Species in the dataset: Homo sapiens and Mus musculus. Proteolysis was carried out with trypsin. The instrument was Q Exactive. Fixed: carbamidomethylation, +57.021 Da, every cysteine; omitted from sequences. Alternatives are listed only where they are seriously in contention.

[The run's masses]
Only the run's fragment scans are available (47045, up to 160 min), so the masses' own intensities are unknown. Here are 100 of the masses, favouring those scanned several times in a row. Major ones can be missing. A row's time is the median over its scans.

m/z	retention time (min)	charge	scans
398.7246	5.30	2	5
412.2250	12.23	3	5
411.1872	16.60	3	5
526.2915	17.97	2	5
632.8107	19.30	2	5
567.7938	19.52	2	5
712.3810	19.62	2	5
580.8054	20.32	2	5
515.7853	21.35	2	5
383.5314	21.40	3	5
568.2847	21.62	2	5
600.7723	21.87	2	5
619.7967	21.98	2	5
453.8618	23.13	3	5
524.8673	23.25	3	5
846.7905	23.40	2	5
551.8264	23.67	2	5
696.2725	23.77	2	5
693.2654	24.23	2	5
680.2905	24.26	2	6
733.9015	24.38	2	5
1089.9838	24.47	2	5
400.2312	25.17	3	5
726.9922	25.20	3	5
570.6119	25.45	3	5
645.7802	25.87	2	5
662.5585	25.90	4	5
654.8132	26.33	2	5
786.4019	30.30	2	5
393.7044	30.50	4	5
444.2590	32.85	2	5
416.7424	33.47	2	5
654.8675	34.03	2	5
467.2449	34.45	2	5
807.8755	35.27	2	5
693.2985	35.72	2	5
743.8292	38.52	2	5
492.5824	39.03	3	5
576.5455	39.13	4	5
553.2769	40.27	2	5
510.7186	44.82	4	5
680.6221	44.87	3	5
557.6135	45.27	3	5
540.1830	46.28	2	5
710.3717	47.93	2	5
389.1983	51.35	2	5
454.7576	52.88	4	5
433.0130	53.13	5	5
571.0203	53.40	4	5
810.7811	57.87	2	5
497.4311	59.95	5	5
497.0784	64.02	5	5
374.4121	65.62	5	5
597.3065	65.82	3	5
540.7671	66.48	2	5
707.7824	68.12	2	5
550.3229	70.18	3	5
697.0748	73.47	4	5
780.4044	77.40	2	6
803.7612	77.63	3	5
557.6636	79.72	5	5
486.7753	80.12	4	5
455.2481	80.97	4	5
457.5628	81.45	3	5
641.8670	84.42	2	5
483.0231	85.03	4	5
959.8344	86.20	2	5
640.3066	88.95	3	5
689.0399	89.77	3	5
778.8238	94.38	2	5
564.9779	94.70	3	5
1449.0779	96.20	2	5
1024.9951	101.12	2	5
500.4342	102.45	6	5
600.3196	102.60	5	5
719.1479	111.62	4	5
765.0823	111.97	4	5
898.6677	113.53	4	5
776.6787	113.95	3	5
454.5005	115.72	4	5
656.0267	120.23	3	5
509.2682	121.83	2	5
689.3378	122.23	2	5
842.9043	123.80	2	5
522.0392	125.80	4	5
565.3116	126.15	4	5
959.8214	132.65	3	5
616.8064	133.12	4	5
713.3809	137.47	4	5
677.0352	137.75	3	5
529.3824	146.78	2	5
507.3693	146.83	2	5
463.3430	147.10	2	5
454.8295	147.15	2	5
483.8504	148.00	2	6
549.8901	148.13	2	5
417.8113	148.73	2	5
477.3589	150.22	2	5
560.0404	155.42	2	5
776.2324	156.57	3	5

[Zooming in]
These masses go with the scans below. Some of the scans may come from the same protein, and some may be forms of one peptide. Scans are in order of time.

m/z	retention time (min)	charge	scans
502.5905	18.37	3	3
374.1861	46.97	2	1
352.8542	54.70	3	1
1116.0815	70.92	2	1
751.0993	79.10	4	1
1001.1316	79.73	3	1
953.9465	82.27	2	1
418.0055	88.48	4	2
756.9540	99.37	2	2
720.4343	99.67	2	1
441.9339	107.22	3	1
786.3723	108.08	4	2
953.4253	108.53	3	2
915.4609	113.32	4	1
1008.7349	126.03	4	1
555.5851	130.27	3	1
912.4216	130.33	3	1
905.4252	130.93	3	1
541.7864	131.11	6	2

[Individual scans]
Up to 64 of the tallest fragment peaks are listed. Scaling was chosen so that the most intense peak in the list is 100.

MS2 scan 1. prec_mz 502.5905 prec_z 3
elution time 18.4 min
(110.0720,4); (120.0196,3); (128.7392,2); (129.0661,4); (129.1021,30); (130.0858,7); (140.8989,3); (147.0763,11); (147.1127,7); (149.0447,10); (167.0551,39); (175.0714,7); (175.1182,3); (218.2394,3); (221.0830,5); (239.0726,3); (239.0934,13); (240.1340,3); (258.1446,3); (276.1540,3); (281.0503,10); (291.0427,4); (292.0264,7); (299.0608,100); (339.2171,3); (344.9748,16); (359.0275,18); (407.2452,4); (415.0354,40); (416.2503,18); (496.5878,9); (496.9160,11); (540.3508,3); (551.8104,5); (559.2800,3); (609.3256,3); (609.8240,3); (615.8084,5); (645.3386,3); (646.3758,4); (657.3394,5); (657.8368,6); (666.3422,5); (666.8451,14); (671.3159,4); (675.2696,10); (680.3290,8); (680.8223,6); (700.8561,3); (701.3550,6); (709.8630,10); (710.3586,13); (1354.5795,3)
Interpreted peaks: 147.1127 is y1 +K, 276.1540 is y2 +E, 646.3758 is y5 +EKL, 416.2503 is y7(2+) +GK, 551.8104 is y9(2+) +RD, 609.3256 is y10(2+) +D, 666.3422 is y11(2+) +N, 709.8630 is y12(2+) +S, 175.0714 is b2 +SS, 675.2696 is b6, 615.8084 is b11(2+), 680.3290 is b12(2+) +E, 129.1021 is y1-H2O, 130.0858 is y1-NH3, 258.1446 is y2-H2O, 407.2452 is y7-H2O(2+), 657.3394 is y11-H2O(2+), 657.8368 is y11-NH3(2+), 700.8561 is y12-H2O(2+), 701.3550 is y12-NH3(2+), 671.3159 is b12-H2O(2+), 147.0763 is a2, 496.5878 is p-H2O(3+), 496.9160 is p-NH3(3+), 609.8240 is y10(2+) 13C, 710.3586 is y12(2+) 13C
Possible sequences: {"SSNDRDGKEKLEK": "confident, 99%"}

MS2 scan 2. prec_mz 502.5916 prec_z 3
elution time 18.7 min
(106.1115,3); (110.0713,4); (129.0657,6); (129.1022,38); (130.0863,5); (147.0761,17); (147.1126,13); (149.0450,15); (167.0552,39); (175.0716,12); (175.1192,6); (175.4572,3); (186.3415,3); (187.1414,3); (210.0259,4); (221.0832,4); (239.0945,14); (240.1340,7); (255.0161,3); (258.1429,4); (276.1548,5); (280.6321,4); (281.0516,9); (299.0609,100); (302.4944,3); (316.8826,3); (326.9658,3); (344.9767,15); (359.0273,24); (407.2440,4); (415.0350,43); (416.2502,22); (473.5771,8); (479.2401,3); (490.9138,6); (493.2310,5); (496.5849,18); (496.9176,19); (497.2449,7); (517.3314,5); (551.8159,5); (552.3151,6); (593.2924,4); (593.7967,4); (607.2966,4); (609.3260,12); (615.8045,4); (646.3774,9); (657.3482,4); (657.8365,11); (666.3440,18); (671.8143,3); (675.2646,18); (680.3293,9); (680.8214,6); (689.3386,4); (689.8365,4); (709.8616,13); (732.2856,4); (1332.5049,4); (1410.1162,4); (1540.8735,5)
Same precursor as scan 1 and at about the same time. Shared peaks include scan 1's y1, y2, y5, y7(2+), y9(2+), y10(2+), y11(2+) and y12(2+).
Interpreted peaks: 147.1126 is y1 +K, 276.1548 is y2 +E, 517.3314 is y4 +KL, 646.3774 is y5 +E, 416.2502 is y7(2+) +GK, 551.8159 is y9(2+) +RD, 609.3260 is y10(2+) +D, 666.3440 is y11(2+) +N, 709.8616 is y12(2+) +S, 473.5771 is y12(3+), 175.0716 is b2 +SS, 675.2646 is b6, 732.2856 is b7 +G, 615.8045 is b11(2+), 680.3293 is b12(2+) +E, 129.1022 is y1-H2O, 130.0863 is y1-NH3, 258.1429 is y2-H2O, 407.2440 is y7-H2O(2+), 657.3482 is y11-H2O(2+), 657.8365 is y11-NH3(2+), 607.2966 is b11-NH3(2+), 671.8143 is b12-NH3(2+), 147.0761 is a2, 496.5849 is p-H2O(3+), 496.9176 is p-NH3(3+), 552.3151 is y9(2+) 13C
Possible sequences: {"SSNDRDGKEKLEK": "confident, 99%"}

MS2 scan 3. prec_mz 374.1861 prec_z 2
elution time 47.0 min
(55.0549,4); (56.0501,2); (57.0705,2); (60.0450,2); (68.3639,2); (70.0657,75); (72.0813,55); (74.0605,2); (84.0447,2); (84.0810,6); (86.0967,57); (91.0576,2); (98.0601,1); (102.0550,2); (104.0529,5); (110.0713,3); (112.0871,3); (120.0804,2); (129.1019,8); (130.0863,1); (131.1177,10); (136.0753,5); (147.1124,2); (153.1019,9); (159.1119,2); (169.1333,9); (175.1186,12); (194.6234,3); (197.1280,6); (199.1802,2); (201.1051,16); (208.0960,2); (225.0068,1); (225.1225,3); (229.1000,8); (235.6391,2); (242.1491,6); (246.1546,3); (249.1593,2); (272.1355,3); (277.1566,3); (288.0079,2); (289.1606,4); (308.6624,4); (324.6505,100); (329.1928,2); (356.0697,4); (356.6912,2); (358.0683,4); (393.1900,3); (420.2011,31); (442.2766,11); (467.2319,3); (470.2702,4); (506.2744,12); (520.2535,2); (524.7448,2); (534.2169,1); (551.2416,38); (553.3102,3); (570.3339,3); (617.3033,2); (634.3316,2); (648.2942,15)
Interpreted peaks: no assignments
Possible sequences: no peptide assigned

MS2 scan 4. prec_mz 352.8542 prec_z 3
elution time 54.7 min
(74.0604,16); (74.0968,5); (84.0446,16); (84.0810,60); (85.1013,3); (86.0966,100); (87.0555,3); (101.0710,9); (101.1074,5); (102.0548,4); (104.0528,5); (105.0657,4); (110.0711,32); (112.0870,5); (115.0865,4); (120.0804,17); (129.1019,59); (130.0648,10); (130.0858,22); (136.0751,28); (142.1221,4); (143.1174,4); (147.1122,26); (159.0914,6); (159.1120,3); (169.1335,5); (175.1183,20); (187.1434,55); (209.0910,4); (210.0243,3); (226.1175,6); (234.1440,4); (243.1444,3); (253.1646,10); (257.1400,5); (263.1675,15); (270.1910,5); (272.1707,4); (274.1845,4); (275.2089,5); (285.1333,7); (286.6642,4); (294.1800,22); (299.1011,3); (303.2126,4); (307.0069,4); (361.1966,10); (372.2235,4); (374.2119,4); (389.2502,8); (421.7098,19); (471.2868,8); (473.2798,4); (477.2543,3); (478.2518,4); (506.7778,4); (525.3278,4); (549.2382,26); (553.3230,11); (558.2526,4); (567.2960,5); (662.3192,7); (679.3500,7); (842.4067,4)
Interpreted peaks: 147.1122 is y1 +K, 74.0604 is y1(2+), 294.1800 is y2 +F, 679.3500 is y5 +NRD, 842.4067 is y6 +Y, 421.7098 is y6(2+), 478.2518 is y7(2+) +I, 129.1019 is y1-H2O, 130.0858 is y1-NH3, 662.3192 is y5-NH3, 187.1434 is a2, 549.2382 is YNRD internal, 84.0810 is imm(K-NH3), 86.0966 is imm(L/I), 87.0555 is imm(N), 101.1074 is imm(K), 112.0870 is imm(R-NH3), 120.0804 is imm(F), 136.0751 is imm(Y)
Possible sequences: {"TIYNRDFK": "confident, 99%"}

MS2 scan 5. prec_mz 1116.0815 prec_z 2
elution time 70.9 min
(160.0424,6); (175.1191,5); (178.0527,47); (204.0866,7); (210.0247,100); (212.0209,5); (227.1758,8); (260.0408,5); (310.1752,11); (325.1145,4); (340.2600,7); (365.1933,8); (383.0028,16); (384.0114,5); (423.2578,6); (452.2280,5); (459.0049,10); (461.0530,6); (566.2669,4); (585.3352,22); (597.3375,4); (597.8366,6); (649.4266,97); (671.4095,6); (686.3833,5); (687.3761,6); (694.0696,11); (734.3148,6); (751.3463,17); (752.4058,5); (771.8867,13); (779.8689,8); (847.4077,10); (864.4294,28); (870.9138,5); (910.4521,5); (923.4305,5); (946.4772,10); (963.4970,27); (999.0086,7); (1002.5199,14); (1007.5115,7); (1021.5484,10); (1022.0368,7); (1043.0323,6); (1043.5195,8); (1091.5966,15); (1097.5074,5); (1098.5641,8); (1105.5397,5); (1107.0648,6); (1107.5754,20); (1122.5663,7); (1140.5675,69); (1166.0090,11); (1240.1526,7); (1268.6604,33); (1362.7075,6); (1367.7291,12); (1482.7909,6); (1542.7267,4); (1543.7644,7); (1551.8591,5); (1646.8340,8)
Interpreted peaks: 585.3352 is y6, 686.3833 is y7 +T, 946.4772 is y9 +EM, 1043.5195 is y10 +P, 1140.5675 is y11 +P, 1268.6604 is y12 +K, 1367.7291 is y13 +V, 1551.8591 is y15 +AI, 1002.5199 is y19(2+), 365.1933 is b3 +INH, 452.2280 is b4 +S, 566.2669 is b5 +N, 751.3463 is b7 +NA, 864.4294 is b8 +I, 963.4970 is b9 +V, 1091.5966 is b10 +K, 1646.8340 is b15, 1007.5115 is b19(2+), 1043.0323 is b20(2+) +A, 1122.5663 is y11-H2O, 734.3148 is b7-NH3, 847.4077 is b8-NH3, 999.0086 is b19-NH3(2+), 1107.0648 is p-H2O(2+), 1107.5754 is p-NH3(2+)
Possible sequences: {"INHSNNAIVKPPEMTPQAAAK": "confident, 99%"}

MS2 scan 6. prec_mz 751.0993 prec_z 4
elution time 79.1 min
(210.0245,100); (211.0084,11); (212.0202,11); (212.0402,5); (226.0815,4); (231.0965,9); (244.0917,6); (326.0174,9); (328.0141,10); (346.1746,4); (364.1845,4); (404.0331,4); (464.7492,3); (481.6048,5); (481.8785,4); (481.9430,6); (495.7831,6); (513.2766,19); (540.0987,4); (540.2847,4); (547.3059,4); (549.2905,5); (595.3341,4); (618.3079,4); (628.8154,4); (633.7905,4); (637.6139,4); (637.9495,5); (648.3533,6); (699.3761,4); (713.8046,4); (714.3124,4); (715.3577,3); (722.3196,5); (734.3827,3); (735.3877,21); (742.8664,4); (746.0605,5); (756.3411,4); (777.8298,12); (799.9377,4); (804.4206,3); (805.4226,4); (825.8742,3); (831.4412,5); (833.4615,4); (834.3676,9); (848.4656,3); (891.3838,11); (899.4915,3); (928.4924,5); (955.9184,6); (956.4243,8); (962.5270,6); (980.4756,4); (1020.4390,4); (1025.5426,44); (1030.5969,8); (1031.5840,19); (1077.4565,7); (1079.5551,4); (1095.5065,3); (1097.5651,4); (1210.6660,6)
Interpreted peaks: 547.3059 is y5, 648.3533 is y6 +T, 735.3877 is y7 +S, 848.4656 is y8 +L, 962.5270 is y9 +N, 231.0965 is b2 +TE, 715.3577 is b6, 980.4756 is b8 +QH, 1095.5065 is b9 +N[Deamidated], 633.7905 is b11(2+) +GN, 713.8046 is b12(2+) +C, 777.8298 is b13(2+) +Q, 834.3676 is b14(2+) +L, 891.3838 is b15(2+) +N, 955.9184 is b16(2+) +E, 637.6139 is b16(3+), 1020.4390 is b17(2+) +E, 1077.4565 is b18(2+) +N, 756.3411 is b19(3+) +L, 831.4412 is y8-NH3, 825.8742 is b14-NH3(2+), 637.9495 is b16(3+) 13C, 714.3124 is b12(2+) 13C, 956.4243 is b16(2+) 13C
Possible sequences: {"TEENKIQHN[Deamidated]GNCQLNEENLSTKTEAV": "fairly confident, 90%"}

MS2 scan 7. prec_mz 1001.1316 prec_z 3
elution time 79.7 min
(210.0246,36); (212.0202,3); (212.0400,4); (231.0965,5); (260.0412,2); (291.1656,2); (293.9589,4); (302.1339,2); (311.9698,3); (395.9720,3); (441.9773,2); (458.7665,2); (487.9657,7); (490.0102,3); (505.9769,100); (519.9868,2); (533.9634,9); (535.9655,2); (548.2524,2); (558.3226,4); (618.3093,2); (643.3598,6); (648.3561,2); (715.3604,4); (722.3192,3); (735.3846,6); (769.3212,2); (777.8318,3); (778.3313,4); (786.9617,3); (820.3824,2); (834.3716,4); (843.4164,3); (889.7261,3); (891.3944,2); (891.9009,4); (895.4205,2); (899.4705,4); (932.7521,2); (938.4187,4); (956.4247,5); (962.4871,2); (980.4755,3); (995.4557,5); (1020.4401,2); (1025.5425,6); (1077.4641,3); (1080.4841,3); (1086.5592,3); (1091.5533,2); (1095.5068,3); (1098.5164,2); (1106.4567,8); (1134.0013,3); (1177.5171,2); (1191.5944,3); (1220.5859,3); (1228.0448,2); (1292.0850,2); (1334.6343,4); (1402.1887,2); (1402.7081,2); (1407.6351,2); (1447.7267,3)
Same neutral mass as scan 6, in a different charge state. Shared peaks include that scan's b9, b13(2+), b14(2+), b15(2+), b17(2+), b18(2+), y6 and y7.
Interpreted peaks: 648.3561 is y6, 735.3846 is y7 +S, 1091.5533 is y10 +ENL, 1220.5859 is y11 +E, 1334.6343 is y12 +N, 1447.7267 is y13 +L, 231.0965 is b2 +TE, 715.3604 is b6, 843.4164 is b7 +Q, 980.4755 is b8 +H, 1095.5068 is b9 +N[Deamidated], 548.2524 is b9(2+), 777.8318 is b13(2+), 834.3716 is b14(2+) +L, 891.3944 is b15(2+) +N, 1020.4401 is b17(2+) +EE, 1077.4641 is b18(2+) +N, 1134.0013 is b19(2+) +L, 1177.5171 is b20(2+) +S, 1228.0448 is b21(2+) +T, 1292.0850 is b22(2+) +K, 769.3212 is b13-NH3(2+), 995.4557 is p-NH3(3+), 302.1339 is TEA internal, 778.3313 is b13(2+) 13C
Possible sequences: {"TEENKIQHN[Deamidated]GNCQLNEENLSTKTEAV": "confident, 98%"}

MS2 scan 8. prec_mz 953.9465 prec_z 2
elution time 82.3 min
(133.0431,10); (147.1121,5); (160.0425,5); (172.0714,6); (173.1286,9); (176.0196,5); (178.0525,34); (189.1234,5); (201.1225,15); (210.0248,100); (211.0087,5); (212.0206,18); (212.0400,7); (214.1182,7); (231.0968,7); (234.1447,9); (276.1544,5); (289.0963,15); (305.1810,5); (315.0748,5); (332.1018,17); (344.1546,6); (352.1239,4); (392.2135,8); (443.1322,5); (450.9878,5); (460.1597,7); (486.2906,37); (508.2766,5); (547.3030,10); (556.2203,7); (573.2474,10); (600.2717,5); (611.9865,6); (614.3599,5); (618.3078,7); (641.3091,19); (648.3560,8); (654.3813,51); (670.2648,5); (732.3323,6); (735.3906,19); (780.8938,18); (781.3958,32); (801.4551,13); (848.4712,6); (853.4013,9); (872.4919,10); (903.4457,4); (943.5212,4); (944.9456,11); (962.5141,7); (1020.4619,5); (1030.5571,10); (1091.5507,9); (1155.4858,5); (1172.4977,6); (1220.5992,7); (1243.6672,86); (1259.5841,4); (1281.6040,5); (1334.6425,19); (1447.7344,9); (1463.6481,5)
Relative to scan 6, the neutral mass is about 1094.49 Da lighter. The peaks in common include scan 6's y5, y6, y7, y8 and y9.
Interpreted peaks: 189.1234 is y2 +AV, 547.3030 is y5 +KTE, 648.3560 is y6 +T, 735.3906 is y7 +S, 848.4712 is y8 +L, 962.5141 is y9 +N, 1091.5507 is y10 +E, 1220.5992 is y11 +E, 1334.6425 is y12 +N, 1447.7344 is y13 +L, 172.0714 is b2 +GN, 332.1018 is b3 +C, 460.1597 is b4 +Q, 573.2474 is b5 +L, 1172.4977 is b10, 315.0748 is b3-NH3, 443.1322 is b4-NH3, 556.2203 is b5-NH3, 670.2648 is b6-NH3, 944.9456 is p-H2O(2+), 133.0431 is imm(C(cam))
Possible sequences: {"GNCQLNEENLSTKTEAV": "confident, 99%"}

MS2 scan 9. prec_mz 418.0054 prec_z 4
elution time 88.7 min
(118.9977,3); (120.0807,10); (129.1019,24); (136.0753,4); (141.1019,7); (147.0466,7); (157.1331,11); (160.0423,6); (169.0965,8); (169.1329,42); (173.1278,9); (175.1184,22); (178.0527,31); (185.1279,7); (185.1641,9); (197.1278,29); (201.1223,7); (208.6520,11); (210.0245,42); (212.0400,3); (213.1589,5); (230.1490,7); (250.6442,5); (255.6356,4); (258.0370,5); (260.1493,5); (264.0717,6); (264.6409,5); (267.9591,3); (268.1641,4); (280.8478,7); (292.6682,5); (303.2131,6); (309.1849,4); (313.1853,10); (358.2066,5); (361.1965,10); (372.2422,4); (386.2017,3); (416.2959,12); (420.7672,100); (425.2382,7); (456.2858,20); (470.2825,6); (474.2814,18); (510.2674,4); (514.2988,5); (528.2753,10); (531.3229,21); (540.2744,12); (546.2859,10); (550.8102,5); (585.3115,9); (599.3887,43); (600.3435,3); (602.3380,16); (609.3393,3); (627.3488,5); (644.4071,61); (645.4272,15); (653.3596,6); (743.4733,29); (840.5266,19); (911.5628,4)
Interpreted peaks: 175.1184 is y1 +R, 303.2131 is y2 +K, 416.2959 is y3 +L, 208.6520 is y3(2+), 531.3229 is y4 +D, 644.4071 is y5 +I, 743.4733 is y6 +V, 372.2422 is y6(2+), 840.5266 is y7 +P, 420.7672 is y7(2+), 280.8478 is y7(3+), 911.5628 is y8 +A, 456.2858 is y8(2+), 230.1490 is b2 +TK, 358.2066 is b3 +Q, 546.2859 is b5 +ST, 514.2988 is y4-NH3, 528.2753 is b5-H2O, 264.6409 is b5-H2O(2+), 141.1019 is AP-CO internal, 157.1331 is LA-CO internal, 169.0965 is AP internal, 169.1329 is PV-CO internal, 173.1278 is TV-CO internal, 185.1279 is LA internal, 185.1641 is VL-CO internal, 197.1278 is PV internal, 201.1223 is TV internal, 213.1589 is VL internal, 268.1641 is APV internal, 425.2382 is PVID internal
Possible sequences: {"TKQSTVLAPVIDLKR": "confident, 99%"}

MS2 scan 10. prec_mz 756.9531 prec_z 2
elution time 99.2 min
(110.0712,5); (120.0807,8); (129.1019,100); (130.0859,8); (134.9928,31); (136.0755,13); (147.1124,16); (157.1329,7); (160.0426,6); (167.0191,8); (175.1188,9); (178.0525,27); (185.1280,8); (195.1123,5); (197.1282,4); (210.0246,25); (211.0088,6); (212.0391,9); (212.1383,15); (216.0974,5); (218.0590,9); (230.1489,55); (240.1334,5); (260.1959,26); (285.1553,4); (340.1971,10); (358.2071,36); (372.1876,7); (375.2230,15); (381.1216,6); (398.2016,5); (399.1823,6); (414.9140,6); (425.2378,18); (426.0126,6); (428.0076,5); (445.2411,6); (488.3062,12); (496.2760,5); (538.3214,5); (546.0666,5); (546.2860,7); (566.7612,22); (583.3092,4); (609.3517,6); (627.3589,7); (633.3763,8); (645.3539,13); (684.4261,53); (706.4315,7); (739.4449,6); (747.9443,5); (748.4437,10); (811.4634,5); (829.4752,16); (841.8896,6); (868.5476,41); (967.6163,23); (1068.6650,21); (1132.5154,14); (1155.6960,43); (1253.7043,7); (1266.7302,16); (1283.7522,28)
Relative to scan 9, the neutral mass is about 156.10 Da lighter. Shared peaks include that scan's b2, b3 and b5. Shifted by that mass: scan 9's y2 to 147.1124 (y1 here), y3 to 260.1959 (y2 here), y4 to 375.2230 (y3 here), y5 to 488.3062 (y4 here), y7 to 684.4261 (y6 here).
Interpreted peaks: 147.1124 is y1 +K, 260.1959 is y2 +L, 375.2230 is y3 +D, 488.3062 is y4 +I, 684.4261 is y6 +PV, 868.5476 is y8 +LA, 967.6163 is y9 +V, 1068.6650 is y10 +T, 1155.6960 is y11 +S, 1283.7522 is y12 +Q, 706.4315 is y13(2+) +K, 230.1489 is b2 +TK, 358.2071 is b3 +Q, 445.2411 is b4 +S, 546.2860 is b5 +T, 645.3539 is b6 +V, 829.4752 is b8 +LA, 1253.7043 is b12, 627.3589 is b12(2+), 129.1019 is y1-H2O, 130.0859 is y1-NH3, 1266.7302 is y12-NH3, 633.3763 is y12-H2O(2+), 212.1383 is b2-H2O, 340.1971 is b3-H2O, 811.4634 is b8-H2O, 747.9443 is p-H2O(2+), 748.4437 is p-NH3(2+), 157.1329 is LA-CO internal, 185.1280 is LA internal, 197.1282 is PV internal, 216.0974 is QS internal, 425.2378 is PVID internal, 538.3214 is PVIDL internal
Possible sequences: {"TKQSTVLAPVIDLK": "confident, 99%"}

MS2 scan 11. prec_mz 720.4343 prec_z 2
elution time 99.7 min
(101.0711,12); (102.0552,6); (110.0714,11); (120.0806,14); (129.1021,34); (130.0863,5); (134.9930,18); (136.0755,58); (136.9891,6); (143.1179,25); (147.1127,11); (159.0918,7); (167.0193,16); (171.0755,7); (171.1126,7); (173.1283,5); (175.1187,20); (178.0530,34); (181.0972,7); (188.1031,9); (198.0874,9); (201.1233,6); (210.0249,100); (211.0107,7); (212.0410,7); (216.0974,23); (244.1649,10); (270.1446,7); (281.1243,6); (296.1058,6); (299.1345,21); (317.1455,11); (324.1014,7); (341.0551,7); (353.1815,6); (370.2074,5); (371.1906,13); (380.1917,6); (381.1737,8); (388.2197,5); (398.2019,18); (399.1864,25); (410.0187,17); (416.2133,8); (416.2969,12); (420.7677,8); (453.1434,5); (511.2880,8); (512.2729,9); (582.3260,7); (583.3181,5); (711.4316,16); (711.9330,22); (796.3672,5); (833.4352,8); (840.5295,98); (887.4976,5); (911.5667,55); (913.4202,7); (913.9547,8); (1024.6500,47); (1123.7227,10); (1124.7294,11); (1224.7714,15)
Compared with scan 9, the neutral mass is about 229.14 Da lighter. The peaks in common include scan 9's y1, y3, y7, y7(2+) and y8. Shifted by that mass: scan 9's b5 to 317.1455 (b3 here).
Interpreted peaks: 175.1187 is y1 +R, 416.2969 is y3 +LK, 840.5295 is y7, 420.7677 is y7(2+), 911.5667 is y8 +A, 1024.6500 is y9 +L, 1123.7227 is y10 +V, 1224.7714 is y11 +T, 216.0974 is b2 +QS, 317.1455 is b3 +T, 416.2133 is b4 +V, 198.0874 is b2-H2O, 299.1345 is b3-H2O, 398.2019 is b4-H2O, 399.1864 is b4-NH3, 511.2880 is b5-H2O, 512.2729 is b5-NH3, 582.3260 is b6-H2O, 101.0711 is a1, 188.1031 is a2, 388.2197 is a4, 711.4316 is p-H2O(2+), 173.1283 is TV-CO internal, 201.1233 is TV internal, 711.9330 is p-H2O(2+) 13C, 1124.7294 is y10 13C
Possible sequences: {"QSTVLAPVIDLKR": "confident, 99%"}

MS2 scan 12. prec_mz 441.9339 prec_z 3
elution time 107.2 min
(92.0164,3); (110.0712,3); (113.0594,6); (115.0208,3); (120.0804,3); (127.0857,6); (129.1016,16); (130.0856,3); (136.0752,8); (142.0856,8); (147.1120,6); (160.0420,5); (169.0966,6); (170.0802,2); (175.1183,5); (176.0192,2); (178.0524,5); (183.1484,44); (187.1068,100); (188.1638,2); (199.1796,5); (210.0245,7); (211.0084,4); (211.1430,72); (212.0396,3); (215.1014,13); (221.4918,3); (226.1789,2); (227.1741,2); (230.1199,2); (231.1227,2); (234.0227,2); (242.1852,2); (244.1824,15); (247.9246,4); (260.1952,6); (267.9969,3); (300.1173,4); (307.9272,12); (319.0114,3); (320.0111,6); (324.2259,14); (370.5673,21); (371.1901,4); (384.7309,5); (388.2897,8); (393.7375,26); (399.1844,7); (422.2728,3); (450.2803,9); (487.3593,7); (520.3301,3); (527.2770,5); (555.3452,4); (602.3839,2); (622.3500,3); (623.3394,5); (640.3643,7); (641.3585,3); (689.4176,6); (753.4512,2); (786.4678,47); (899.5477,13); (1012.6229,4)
Interpreted peaks: 147.1120 is y1 +K, 260.1952 is y2 +L, 388.2897 is y3 +K, 487.3593 is y4 +V, 244.1824 is y4(2+), 602.3839 is y5 +D, 689.4176 is y6 +S, 786.4678 is y7 +P, 393.7375 is y7(2+), 899.5477 is y8 +L, 450.2803 is y8(2+), 555.3452 is y10(2+) +PL, 370.5673 is y10(3+), 215.1014 is b2 +DV, 129.1016 is y1-H2O, 130.0856 is y1-NH3, 242.1852 is y2-H2O, 384.7309 is y7-H2O(2+), 187.1068 is a2, 183.1484 is PL-CO internal, 199.1796 is LL-CO internal, 211.1430 is PL internal, 227.1741 is LL internal, 300.1173 is PSD internal, 324.2259 is PLL internal, 399.1844 is PSDV internal, 527.2770 is PSDVK internal, 623.3394 is PLLPSD internal, 640.3643 is PSDVKL internal
Possible sequences: {"DVPLLPSDVKLK": "confident, 99%"}

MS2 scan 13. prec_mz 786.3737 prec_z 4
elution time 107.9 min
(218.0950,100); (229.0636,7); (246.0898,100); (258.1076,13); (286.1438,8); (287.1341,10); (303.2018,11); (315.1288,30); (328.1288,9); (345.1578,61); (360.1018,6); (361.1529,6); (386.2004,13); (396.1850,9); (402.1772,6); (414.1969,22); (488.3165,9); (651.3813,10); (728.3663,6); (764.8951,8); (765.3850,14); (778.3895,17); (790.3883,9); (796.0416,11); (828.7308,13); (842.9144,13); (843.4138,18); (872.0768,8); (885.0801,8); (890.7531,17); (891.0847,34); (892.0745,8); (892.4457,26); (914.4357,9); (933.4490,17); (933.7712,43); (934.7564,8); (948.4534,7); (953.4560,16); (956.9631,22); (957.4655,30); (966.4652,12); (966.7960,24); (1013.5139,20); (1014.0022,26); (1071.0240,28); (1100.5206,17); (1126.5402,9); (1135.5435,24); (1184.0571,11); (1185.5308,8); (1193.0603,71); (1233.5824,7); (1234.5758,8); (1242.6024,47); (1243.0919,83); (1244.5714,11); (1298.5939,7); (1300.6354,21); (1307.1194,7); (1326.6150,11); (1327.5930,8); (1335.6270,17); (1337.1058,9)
Interpreted peaks: 303.2018 is y3 +VGK, 488.3165 is y5 +GK, 651.3813 is y6 +Y, 1326.6150 is y11, 778.3895 is y13(2+) +TK, 842.9144 is y14(2+) +E, 892.4457 is y15(2+) +V, 956.9631 is y16(2+) +E, 1013.5139 is y17(2+) +L, 1071.0240 is y18(2+) +D, 1135.5435 is y19(2+) +E, 1193.0603 is y20(2+) +D, 1242.6024 is y21(2+) +V, 828.7308 is y21(3+), 1307.1194 is y22(2+) +E, 1335.6270 is y23(2+) +G, 890.7531 is y23(3+), 914.4357 is y24(3+) +A, 933.4490 is y25(3+) +G, 966.4652 is y26(3+) +V, 246.0898 is b2 +NM, 345.1578 is b3 +V, 402.1772 is b4 +G, 948.4534 is y16-NH3(2+), 1126.5402 is y19-H2O(2+), 1184.0571 is y20-H2O(2+), 1233.5824 is y21-H2O(2+), 1298.5939 is y22-NH3(2+), 229.0636 is b2-NH3, 328.1288 is b3-NH3, 218.0950 is a2, 258.1076 is AGE internal, 315.1288 is GAGE internal, 360.1018 is DED internal, 843.4138 is y14(2+) 13C, 891.0847 is y23(3+) 13C, 957.4655 is y16(2+) 13C, 966.7960 is y26(3+) 13C
Possible sequences: {"NMVGAGEVDEDLEVETKEECEKYGKVGK": "confident, 99%"}

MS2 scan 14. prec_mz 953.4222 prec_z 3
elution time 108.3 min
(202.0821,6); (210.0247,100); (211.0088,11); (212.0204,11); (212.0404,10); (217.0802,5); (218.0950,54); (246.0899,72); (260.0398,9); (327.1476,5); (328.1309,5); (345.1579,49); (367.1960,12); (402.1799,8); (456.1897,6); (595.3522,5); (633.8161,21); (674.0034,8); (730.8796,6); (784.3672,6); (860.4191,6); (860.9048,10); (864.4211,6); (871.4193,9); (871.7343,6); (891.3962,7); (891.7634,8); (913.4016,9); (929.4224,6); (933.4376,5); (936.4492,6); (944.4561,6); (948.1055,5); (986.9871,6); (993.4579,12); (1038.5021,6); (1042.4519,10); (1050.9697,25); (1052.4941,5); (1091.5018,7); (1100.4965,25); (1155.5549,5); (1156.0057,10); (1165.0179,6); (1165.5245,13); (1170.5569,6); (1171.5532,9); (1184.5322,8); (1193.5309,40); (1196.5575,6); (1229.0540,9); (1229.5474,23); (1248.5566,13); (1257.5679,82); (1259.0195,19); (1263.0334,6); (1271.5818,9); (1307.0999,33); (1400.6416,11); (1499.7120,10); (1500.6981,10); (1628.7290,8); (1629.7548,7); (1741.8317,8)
Compared with scan 13, this peptide measures about 284.22 Da lighter. Shared peaks include that scan's b2, b3 and b4. Moved by the same mass, divided by the ion's charge: scan 13's y17(2+) to 871.4193 (y14(2+) here), y20(2+) to 1050.9697 (y17(2+) here), y21(2+) to 1100.4965 (y18(2+) here), y22(2+) to 1165.0179 (y19(2+) here), y23(2+) to 1193.5309 (y20(2+) here).
Interpreted peaks: 367.1960 is y3 +YGK, 784.3672 is y6 +CEK, 913.4016 is y7 +E, 1042.4519 is y8 +E, 1170.5569 is y9 +K, 1271.5818 is y10 +T, 1400.6416 is y11 +E, 1499.7120 is y12 +V, 1628.7290 is y13 +E, 1741.8317 is y14 +L, 871.4193 is y14(2+), 993.4579 is y16(2+) +ED, 1050.9697 is y17(2+) +D, 1100.4965 is y18(2+) +V, 1165.0179 is y19(2+) +E, 1193.5309 is y20(2+) +G, 1229.0540 is y21(2+) +A, 1257.5679 is y22(2+) +G, 1307.0999 is y23(2+) +V, 871.7343 is y23(3+), 246.0899 is b2 +NM, 345.1579 is b3 +V, 402.1799 is b4 +G, 1091.5018 is y18-H2O(2+), 1156.0057 is y19-H2O(2+), 1184.5322 is y20-H2O(2+), 1248.5566 is y22-H2O(2+), 327.1476 is b3-H2O, 328.1309 is b3-NH3, 456.1897 is b5-NH3, 218.0950 is a2, 1165.5245 is y19(2+) 13C, 1229.5474 is y21(2+) 13C
Possible sequences: {"NMVGAGEVDEDLEVETKEECEKYGK": "fairly confident, 90%"}

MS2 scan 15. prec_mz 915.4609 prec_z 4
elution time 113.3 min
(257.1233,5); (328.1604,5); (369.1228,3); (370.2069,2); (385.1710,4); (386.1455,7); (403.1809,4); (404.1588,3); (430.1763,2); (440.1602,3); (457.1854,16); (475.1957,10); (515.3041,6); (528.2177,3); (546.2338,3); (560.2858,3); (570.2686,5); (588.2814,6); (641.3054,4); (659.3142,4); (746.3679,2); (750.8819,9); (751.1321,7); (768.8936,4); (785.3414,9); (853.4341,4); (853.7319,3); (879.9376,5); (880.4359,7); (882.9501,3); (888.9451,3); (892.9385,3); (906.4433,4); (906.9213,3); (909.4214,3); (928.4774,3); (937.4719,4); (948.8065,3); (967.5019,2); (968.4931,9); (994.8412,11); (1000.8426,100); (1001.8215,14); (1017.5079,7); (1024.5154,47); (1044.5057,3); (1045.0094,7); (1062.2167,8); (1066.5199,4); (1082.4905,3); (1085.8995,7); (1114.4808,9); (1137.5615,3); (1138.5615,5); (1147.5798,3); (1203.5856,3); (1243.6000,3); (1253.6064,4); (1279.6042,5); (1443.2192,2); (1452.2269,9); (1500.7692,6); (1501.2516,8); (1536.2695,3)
Interpreted peaks: 515.3041 is y4, 888.9451 is y14(2+), 1017.5079 is y16(2+) +KE, 1203.5856 is y19(2+) +EKD, 1452.2269 is y24(2+), 968.4931 is y24(3+), 1500.7692 is y25(2+) +P, 1000.8426 is y25(3+), 1536.2695 is y26(2+) +A, 1024.5154 is y26(3+), 1062.2167 is y27(3+) +I, 1085.8995 is y28(3+) +A, 1147.5798 is y31(3+) +GGA, 404.1588 is b5, 475.1957 is b6 +A, 588.2814 is b7 +I, 659.3142 is b8 +A, 853.4341 is b10 +PP, 967.5019 is b27(3+), 879.9376 is y14-H2O(2+), 880.4359 is y14-NH3(2+), 1066.5199 is y17-NH3(2+), 1443.2192 is y24-H2O(2+), 386.1455 is b5-H2O, 457.1854 is b6-H2O, 570.2686 is b7-H2O, 641.3054 is b8-H2O, 560.2858 is a7, 257.1233 is GGAA internal
Possible sequences: {"SMGGAAIAPPTSLVEKDKELPRDFPYEEDSRPR": "fairly confident, 90%"}

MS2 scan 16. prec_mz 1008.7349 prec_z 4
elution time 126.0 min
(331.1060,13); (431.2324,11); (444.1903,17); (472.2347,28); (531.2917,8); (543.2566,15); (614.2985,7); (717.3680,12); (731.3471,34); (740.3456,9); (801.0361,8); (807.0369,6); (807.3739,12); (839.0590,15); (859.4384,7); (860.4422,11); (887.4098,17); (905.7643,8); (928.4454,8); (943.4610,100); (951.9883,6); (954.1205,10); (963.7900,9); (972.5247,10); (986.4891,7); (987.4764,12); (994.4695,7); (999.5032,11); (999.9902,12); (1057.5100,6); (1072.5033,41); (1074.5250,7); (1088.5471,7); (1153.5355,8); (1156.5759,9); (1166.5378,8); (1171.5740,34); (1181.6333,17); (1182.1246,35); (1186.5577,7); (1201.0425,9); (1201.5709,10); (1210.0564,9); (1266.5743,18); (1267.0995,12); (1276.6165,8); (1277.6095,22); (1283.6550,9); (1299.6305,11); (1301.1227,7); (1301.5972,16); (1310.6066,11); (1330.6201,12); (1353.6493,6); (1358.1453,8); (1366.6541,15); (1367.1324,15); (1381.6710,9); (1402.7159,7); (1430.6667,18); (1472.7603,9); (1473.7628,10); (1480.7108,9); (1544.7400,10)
Interpreted peaks: 531.2917 is y4, 717.3680 is y5 +W, 943.4610 is y7 +PE, 472.2347 is y7(2+), 1072.5033 is y8 +E, 1171.5740 is y9 +V, 1299.6305 is y10 +Q, 928.4454 is y16(2+), 1276.6165 is y22(2+), 1153.5355 is y30(3+), 1277.6095 is y34(3+), 740.3456 is b14(2+), 1210.0564 is b23(2+), 807.0369 is b23(3+), 1266.5743 is b24(2+) +L, 1366.6541 is b26(2+) +SL, 1430.6667 is b27(2+) +Q, 954.1205 is b27(3+), 1544.7400 is b29(2+) +VE, 731.3471 is b14-H2O(2+), 1201.0425 is b23-H2O(2+), 1301.1227 is b25-H2O(2+), 1301.5972 is b25-NH3(2+), 1358.1453 is b26-NH3(2+), 807.3739 is b23(3+) 13C
Possible sequences: {"LSPSTSGPHSHDYLPQEREGEGGLSLQVEPEWRNEL with an M+1 precursor": "fairly confident, 90%"}

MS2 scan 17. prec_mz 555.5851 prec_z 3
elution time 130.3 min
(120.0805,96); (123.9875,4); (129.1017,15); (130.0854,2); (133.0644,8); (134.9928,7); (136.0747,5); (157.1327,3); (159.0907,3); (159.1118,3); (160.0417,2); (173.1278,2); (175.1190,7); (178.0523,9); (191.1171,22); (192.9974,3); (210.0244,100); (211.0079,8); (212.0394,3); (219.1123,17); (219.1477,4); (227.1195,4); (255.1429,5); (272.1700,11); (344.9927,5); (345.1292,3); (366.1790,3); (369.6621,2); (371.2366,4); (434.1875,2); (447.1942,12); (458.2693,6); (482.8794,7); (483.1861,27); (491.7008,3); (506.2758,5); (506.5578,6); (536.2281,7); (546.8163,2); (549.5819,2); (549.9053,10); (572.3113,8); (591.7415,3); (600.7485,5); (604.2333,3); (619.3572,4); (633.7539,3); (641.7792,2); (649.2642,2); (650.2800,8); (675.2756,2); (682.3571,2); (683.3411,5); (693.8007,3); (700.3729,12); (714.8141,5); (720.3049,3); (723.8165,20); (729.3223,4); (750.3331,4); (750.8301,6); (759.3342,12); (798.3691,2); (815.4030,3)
Interpreted peaks: 175.1190 is y1 +R, 272.1700 is y2 +P, 371.2366 is y3 +V, 458.2693 is y4 +S, 572.3113 is y5 +N, 700.3729 is y6 +Q, 815.4030 is y7 +D, 600.7485 is y10(2+) +E[Cation:Ca]FA, 650.2800 is y11(2+) +V, 723.8165 is y12(2+) +F, 482.8794 is y12(3+), 759.3342 is y13(2+) +A, 506.5578 is y13(3+), 219.1123 is b2 +FA, 366.1790 is b3 +F, 255.1429 is y2-NH3, 682.3571 is y6-H2O, 683.3411 is y6-NH3, 798.3691 is y7-NH3, 591.7415 is y10-H2O(2+), 714.8141 is y12-H2O(2+), 750.3331 is y13-H2O(2+), 191.1171 is a2, 549.5819 is p-H2O(3+), 549.9053 is p-NH3(3+), 120.0805 is imm(F), 750.8301 is y13-H2O(2+) 13C
Possible sequences: {"FAFVEFADQNSVPR and a calcium ion in place of two protons (+37.947 Da), position not fixed by the fragments": "fairly confident, 90%"}

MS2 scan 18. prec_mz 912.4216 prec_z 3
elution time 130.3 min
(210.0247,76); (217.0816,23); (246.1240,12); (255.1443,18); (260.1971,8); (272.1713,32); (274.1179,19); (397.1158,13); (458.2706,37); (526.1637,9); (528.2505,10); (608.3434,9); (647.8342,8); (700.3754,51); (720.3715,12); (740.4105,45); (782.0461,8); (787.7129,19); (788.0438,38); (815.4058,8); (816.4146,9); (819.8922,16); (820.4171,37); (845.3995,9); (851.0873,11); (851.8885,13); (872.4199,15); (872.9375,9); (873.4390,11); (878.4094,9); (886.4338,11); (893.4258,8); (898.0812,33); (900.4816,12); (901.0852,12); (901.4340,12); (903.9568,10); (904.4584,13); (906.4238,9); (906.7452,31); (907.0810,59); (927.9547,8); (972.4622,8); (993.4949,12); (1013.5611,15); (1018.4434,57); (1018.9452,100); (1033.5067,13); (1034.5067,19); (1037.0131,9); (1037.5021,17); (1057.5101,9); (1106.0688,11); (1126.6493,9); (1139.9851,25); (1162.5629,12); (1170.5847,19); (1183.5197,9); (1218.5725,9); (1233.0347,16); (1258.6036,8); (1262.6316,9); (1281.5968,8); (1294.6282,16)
Interpreted peaks: 272.1713 is y2 +PR, 458.2706 is y4 +SV, 700.3754 is y6 +QN, 815.4058 is y7 +D, 886.4338 is y8 +A, 1033.5067 is y9 +F, 1162.5629 is y10 +E, 397.1158 is b4, 526.1637 is b5 +E, 851.8885 is b15(2+), 1018.4434 is b18(2+) +FAD, 255.1443 is y2-NH3, 906.4238 is p-H2O(3+), 906.7452 is p-NH3(3+), 907.0810 is p-NH3(3+) 13C, 1018.9452 is b18(2+) 13C
Possible sequences: {"MAGDETQPTRFAFVEFADQNSVPR with a sodium ion in place of a proton (+21.982 Da); the site is not settled": "tentative, 40%"}

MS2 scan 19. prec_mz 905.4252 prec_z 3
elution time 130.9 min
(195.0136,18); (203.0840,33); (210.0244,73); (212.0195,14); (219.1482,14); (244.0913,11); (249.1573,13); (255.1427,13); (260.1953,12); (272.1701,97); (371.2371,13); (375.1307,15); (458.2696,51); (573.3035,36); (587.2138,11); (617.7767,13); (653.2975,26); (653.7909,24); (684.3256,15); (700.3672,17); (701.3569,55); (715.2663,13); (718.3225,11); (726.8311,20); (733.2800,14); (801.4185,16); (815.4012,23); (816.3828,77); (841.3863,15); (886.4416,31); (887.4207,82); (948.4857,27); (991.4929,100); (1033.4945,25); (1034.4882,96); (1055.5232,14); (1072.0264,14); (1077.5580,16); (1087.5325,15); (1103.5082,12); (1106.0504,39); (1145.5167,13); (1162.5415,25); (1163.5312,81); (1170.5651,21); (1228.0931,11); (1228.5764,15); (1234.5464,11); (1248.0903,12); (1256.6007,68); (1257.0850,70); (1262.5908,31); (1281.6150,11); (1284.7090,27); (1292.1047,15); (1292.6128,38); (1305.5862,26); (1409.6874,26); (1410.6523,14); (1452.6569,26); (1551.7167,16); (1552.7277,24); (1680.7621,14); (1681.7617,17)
Relative to scan 17, this peptide measures about 1049.52 Da heavier. Recurring here: that scan's y2, y3 and y4.
Interpreted peaks: 272.1701 is y2 +PR, 371.2371 is y3 +V, 458.2696 is y4 +S, 573.3035 is y5 +N[Deamidated], 701.3569 is y6 +Q, 816.3828 is y7 +D, 887.4207 is y8 +A, 1034.4882 is y9 +F, 1163.5312 is y10 +E, 1262.5908 is y11 +V, 1409.6874 is y12 +F, 991.4929 is y17(2+), 1055.5232 is y18(2+) +Q, 1106.0504 is y19(2+) +T, 1170.5651 is y20(2+) +E, 1228.0931 is y21(2+) +D, 1256.6007 is y22(2+) +G, 1292.1047 is y23(2+) +A, 203.0840 is b2 +MA, 375.1307 is b4 +GD, 733.2800 is b7 +ETQ, 1234.5464 is b11, 617.7767 is b11(2+), 1305.5862 is b12 +A, 653.2975 is b12(2+), 1452.6569 is b13 +F, 726.8311 is b13(2+), 1551.7167 is b14 +V, 1680.7621 is b15 +E, 255.1427 is y2-NH3, 684.3256 is y6-NH3, 1145.5167 is y10-H2O, 1248.0903 is y22-NH3(2+), 587.2138 is b6-H2O, 715.2663 is b7-H2O, 718.3225 is b13-NH3(2+), 244.0913 is DQ internal, 1292.6128 is y23(2+) 13C, 1552.7277 is b14 13C, 1681.7617 is b15 13C
Possible sequences: {"MAGDETQPTRFAFVEFADQN[Deamidated]SVPR": "confident, 98%"}

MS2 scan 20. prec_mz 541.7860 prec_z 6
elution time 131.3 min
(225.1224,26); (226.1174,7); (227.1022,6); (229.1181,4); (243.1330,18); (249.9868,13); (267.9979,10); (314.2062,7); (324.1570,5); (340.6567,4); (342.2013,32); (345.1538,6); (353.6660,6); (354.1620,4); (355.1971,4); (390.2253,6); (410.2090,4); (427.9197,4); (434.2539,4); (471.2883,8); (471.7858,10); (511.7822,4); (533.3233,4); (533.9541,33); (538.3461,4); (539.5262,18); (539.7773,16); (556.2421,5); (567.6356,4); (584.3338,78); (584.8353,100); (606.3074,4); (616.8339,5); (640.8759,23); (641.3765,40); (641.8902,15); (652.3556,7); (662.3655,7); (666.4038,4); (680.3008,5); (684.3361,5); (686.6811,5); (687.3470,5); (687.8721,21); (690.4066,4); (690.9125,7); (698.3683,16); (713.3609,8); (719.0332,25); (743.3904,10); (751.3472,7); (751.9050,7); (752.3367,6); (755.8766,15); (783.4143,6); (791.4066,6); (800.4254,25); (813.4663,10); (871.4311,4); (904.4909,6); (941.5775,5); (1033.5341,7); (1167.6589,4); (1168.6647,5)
Interpreted peaks: 434.2539 is y3 +MKR, 533.3233 is y4 +V, 662.3655 is y5 +E, 791.4066 is y6 +E, 904.4909 is y7 +L, 1033.5341 is y8 +E, 616.8339 is y10(2+) +AK, 652.3556 is y11(2+) +A, 687.8721 is y12(2+) +A, 751.9050 is y13(2+) +Q, 800.4254 is y14(2+) +P, 533.9541 is y14(3+), 567.6356 is y15(3+) +T, 686.6811 is y18(3+) +PEM, 719.0332 is y19(3+) +P, 340.6567 is b6(2+), 751.3472 is b7 +A, 743.3904 is y13-NH3(2+), 324.1570 is PPE internal, 556.2421 is PPEMT internal
Possible sequences: {"INHSNNAIVKPPEMTPQAAAKELEEVMKR": "confident, 99%"}

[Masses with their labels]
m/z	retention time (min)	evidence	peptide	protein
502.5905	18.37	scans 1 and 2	SSNDRDGKEKLEK	SREK1
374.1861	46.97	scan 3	unlabelled	-
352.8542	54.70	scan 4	TIYNRDFK	MOV10
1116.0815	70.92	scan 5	INHSNNAIVKPPEMTPQAAAK	SREK1
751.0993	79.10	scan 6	TEENKIQHN[Deamidated]GNCQLNEENLSTKTEAV	SREK1
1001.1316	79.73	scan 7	TEENKIQHN[Deamidated]GNCQLNEENLSTKTEAV	SREK1
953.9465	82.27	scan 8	GNCQLNEENLSTKTEAV	SREK1
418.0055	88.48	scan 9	TKQSTVLAPVIDLKR	RBM17
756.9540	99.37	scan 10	TKQSTVLAPVIDLK	RBM17
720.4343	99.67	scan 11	QSTVLAPVIDLKR	RBM17
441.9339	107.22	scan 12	DVPLLPSDVKLK	MOV10
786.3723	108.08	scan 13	NMVGAGEVDEDLEVETKEECEKYGKVGK	RBM17
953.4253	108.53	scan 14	NMVGAGEVDEDLEVETKEECEKYGK	RBM17
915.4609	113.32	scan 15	SMGGAAIAPPTSLVEKDKELPRDFPYEEDSRPR	RBM17
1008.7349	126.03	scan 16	LSPSTSGPHSHDYLPQEREGEGGLSLQVEPEWRNEL with an M+1 precursor	MOV10
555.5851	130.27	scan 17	FAFVEFADQNSVPR + a calcium ion in place of two protons (+37.947 Da) (site open)	SREK1
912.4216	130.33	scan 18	MAGDETQPTRFAFVEFADQNSVPR plus a sodium ion in place of a proton (+21.982 Da), site not determined (only a guess)	SREK1, if the peptide is right
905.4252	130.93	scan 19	MAGDETQPTRFAFVEFADQN[Deamidated]SVPR	SREK1
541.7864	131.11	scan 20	INHSNNAIVKPPEMTPQAAAKELEEVMKR	SREK1

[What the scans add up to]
- Scans 1, 2, 5, 6, 7, 8, 17, 19 and 20: 7 peptides of Splicing regulatory glutamine/lysine-rich protein 1 (SREK1, Q8WXA9). These scans cover residues 98-121, 137-165, 441-453 and 483-508 of its 508 residues. Scan 18 may belong here too.
- Scans 4, 12 and 16: 3 peptides of Helicase MOV-10 (MOV10, Q9HCE1). These scans cover residues 37-44, 480-491 and 968-1003 of its 1003 residues.
- Scans 9, 10, 11, 13, 14 and 15: 6 peptides of Splicing factor 45 (RBM17, Q96I25). These scans cover residues 45-59, 169-201 and 311-338 of its 401 residues.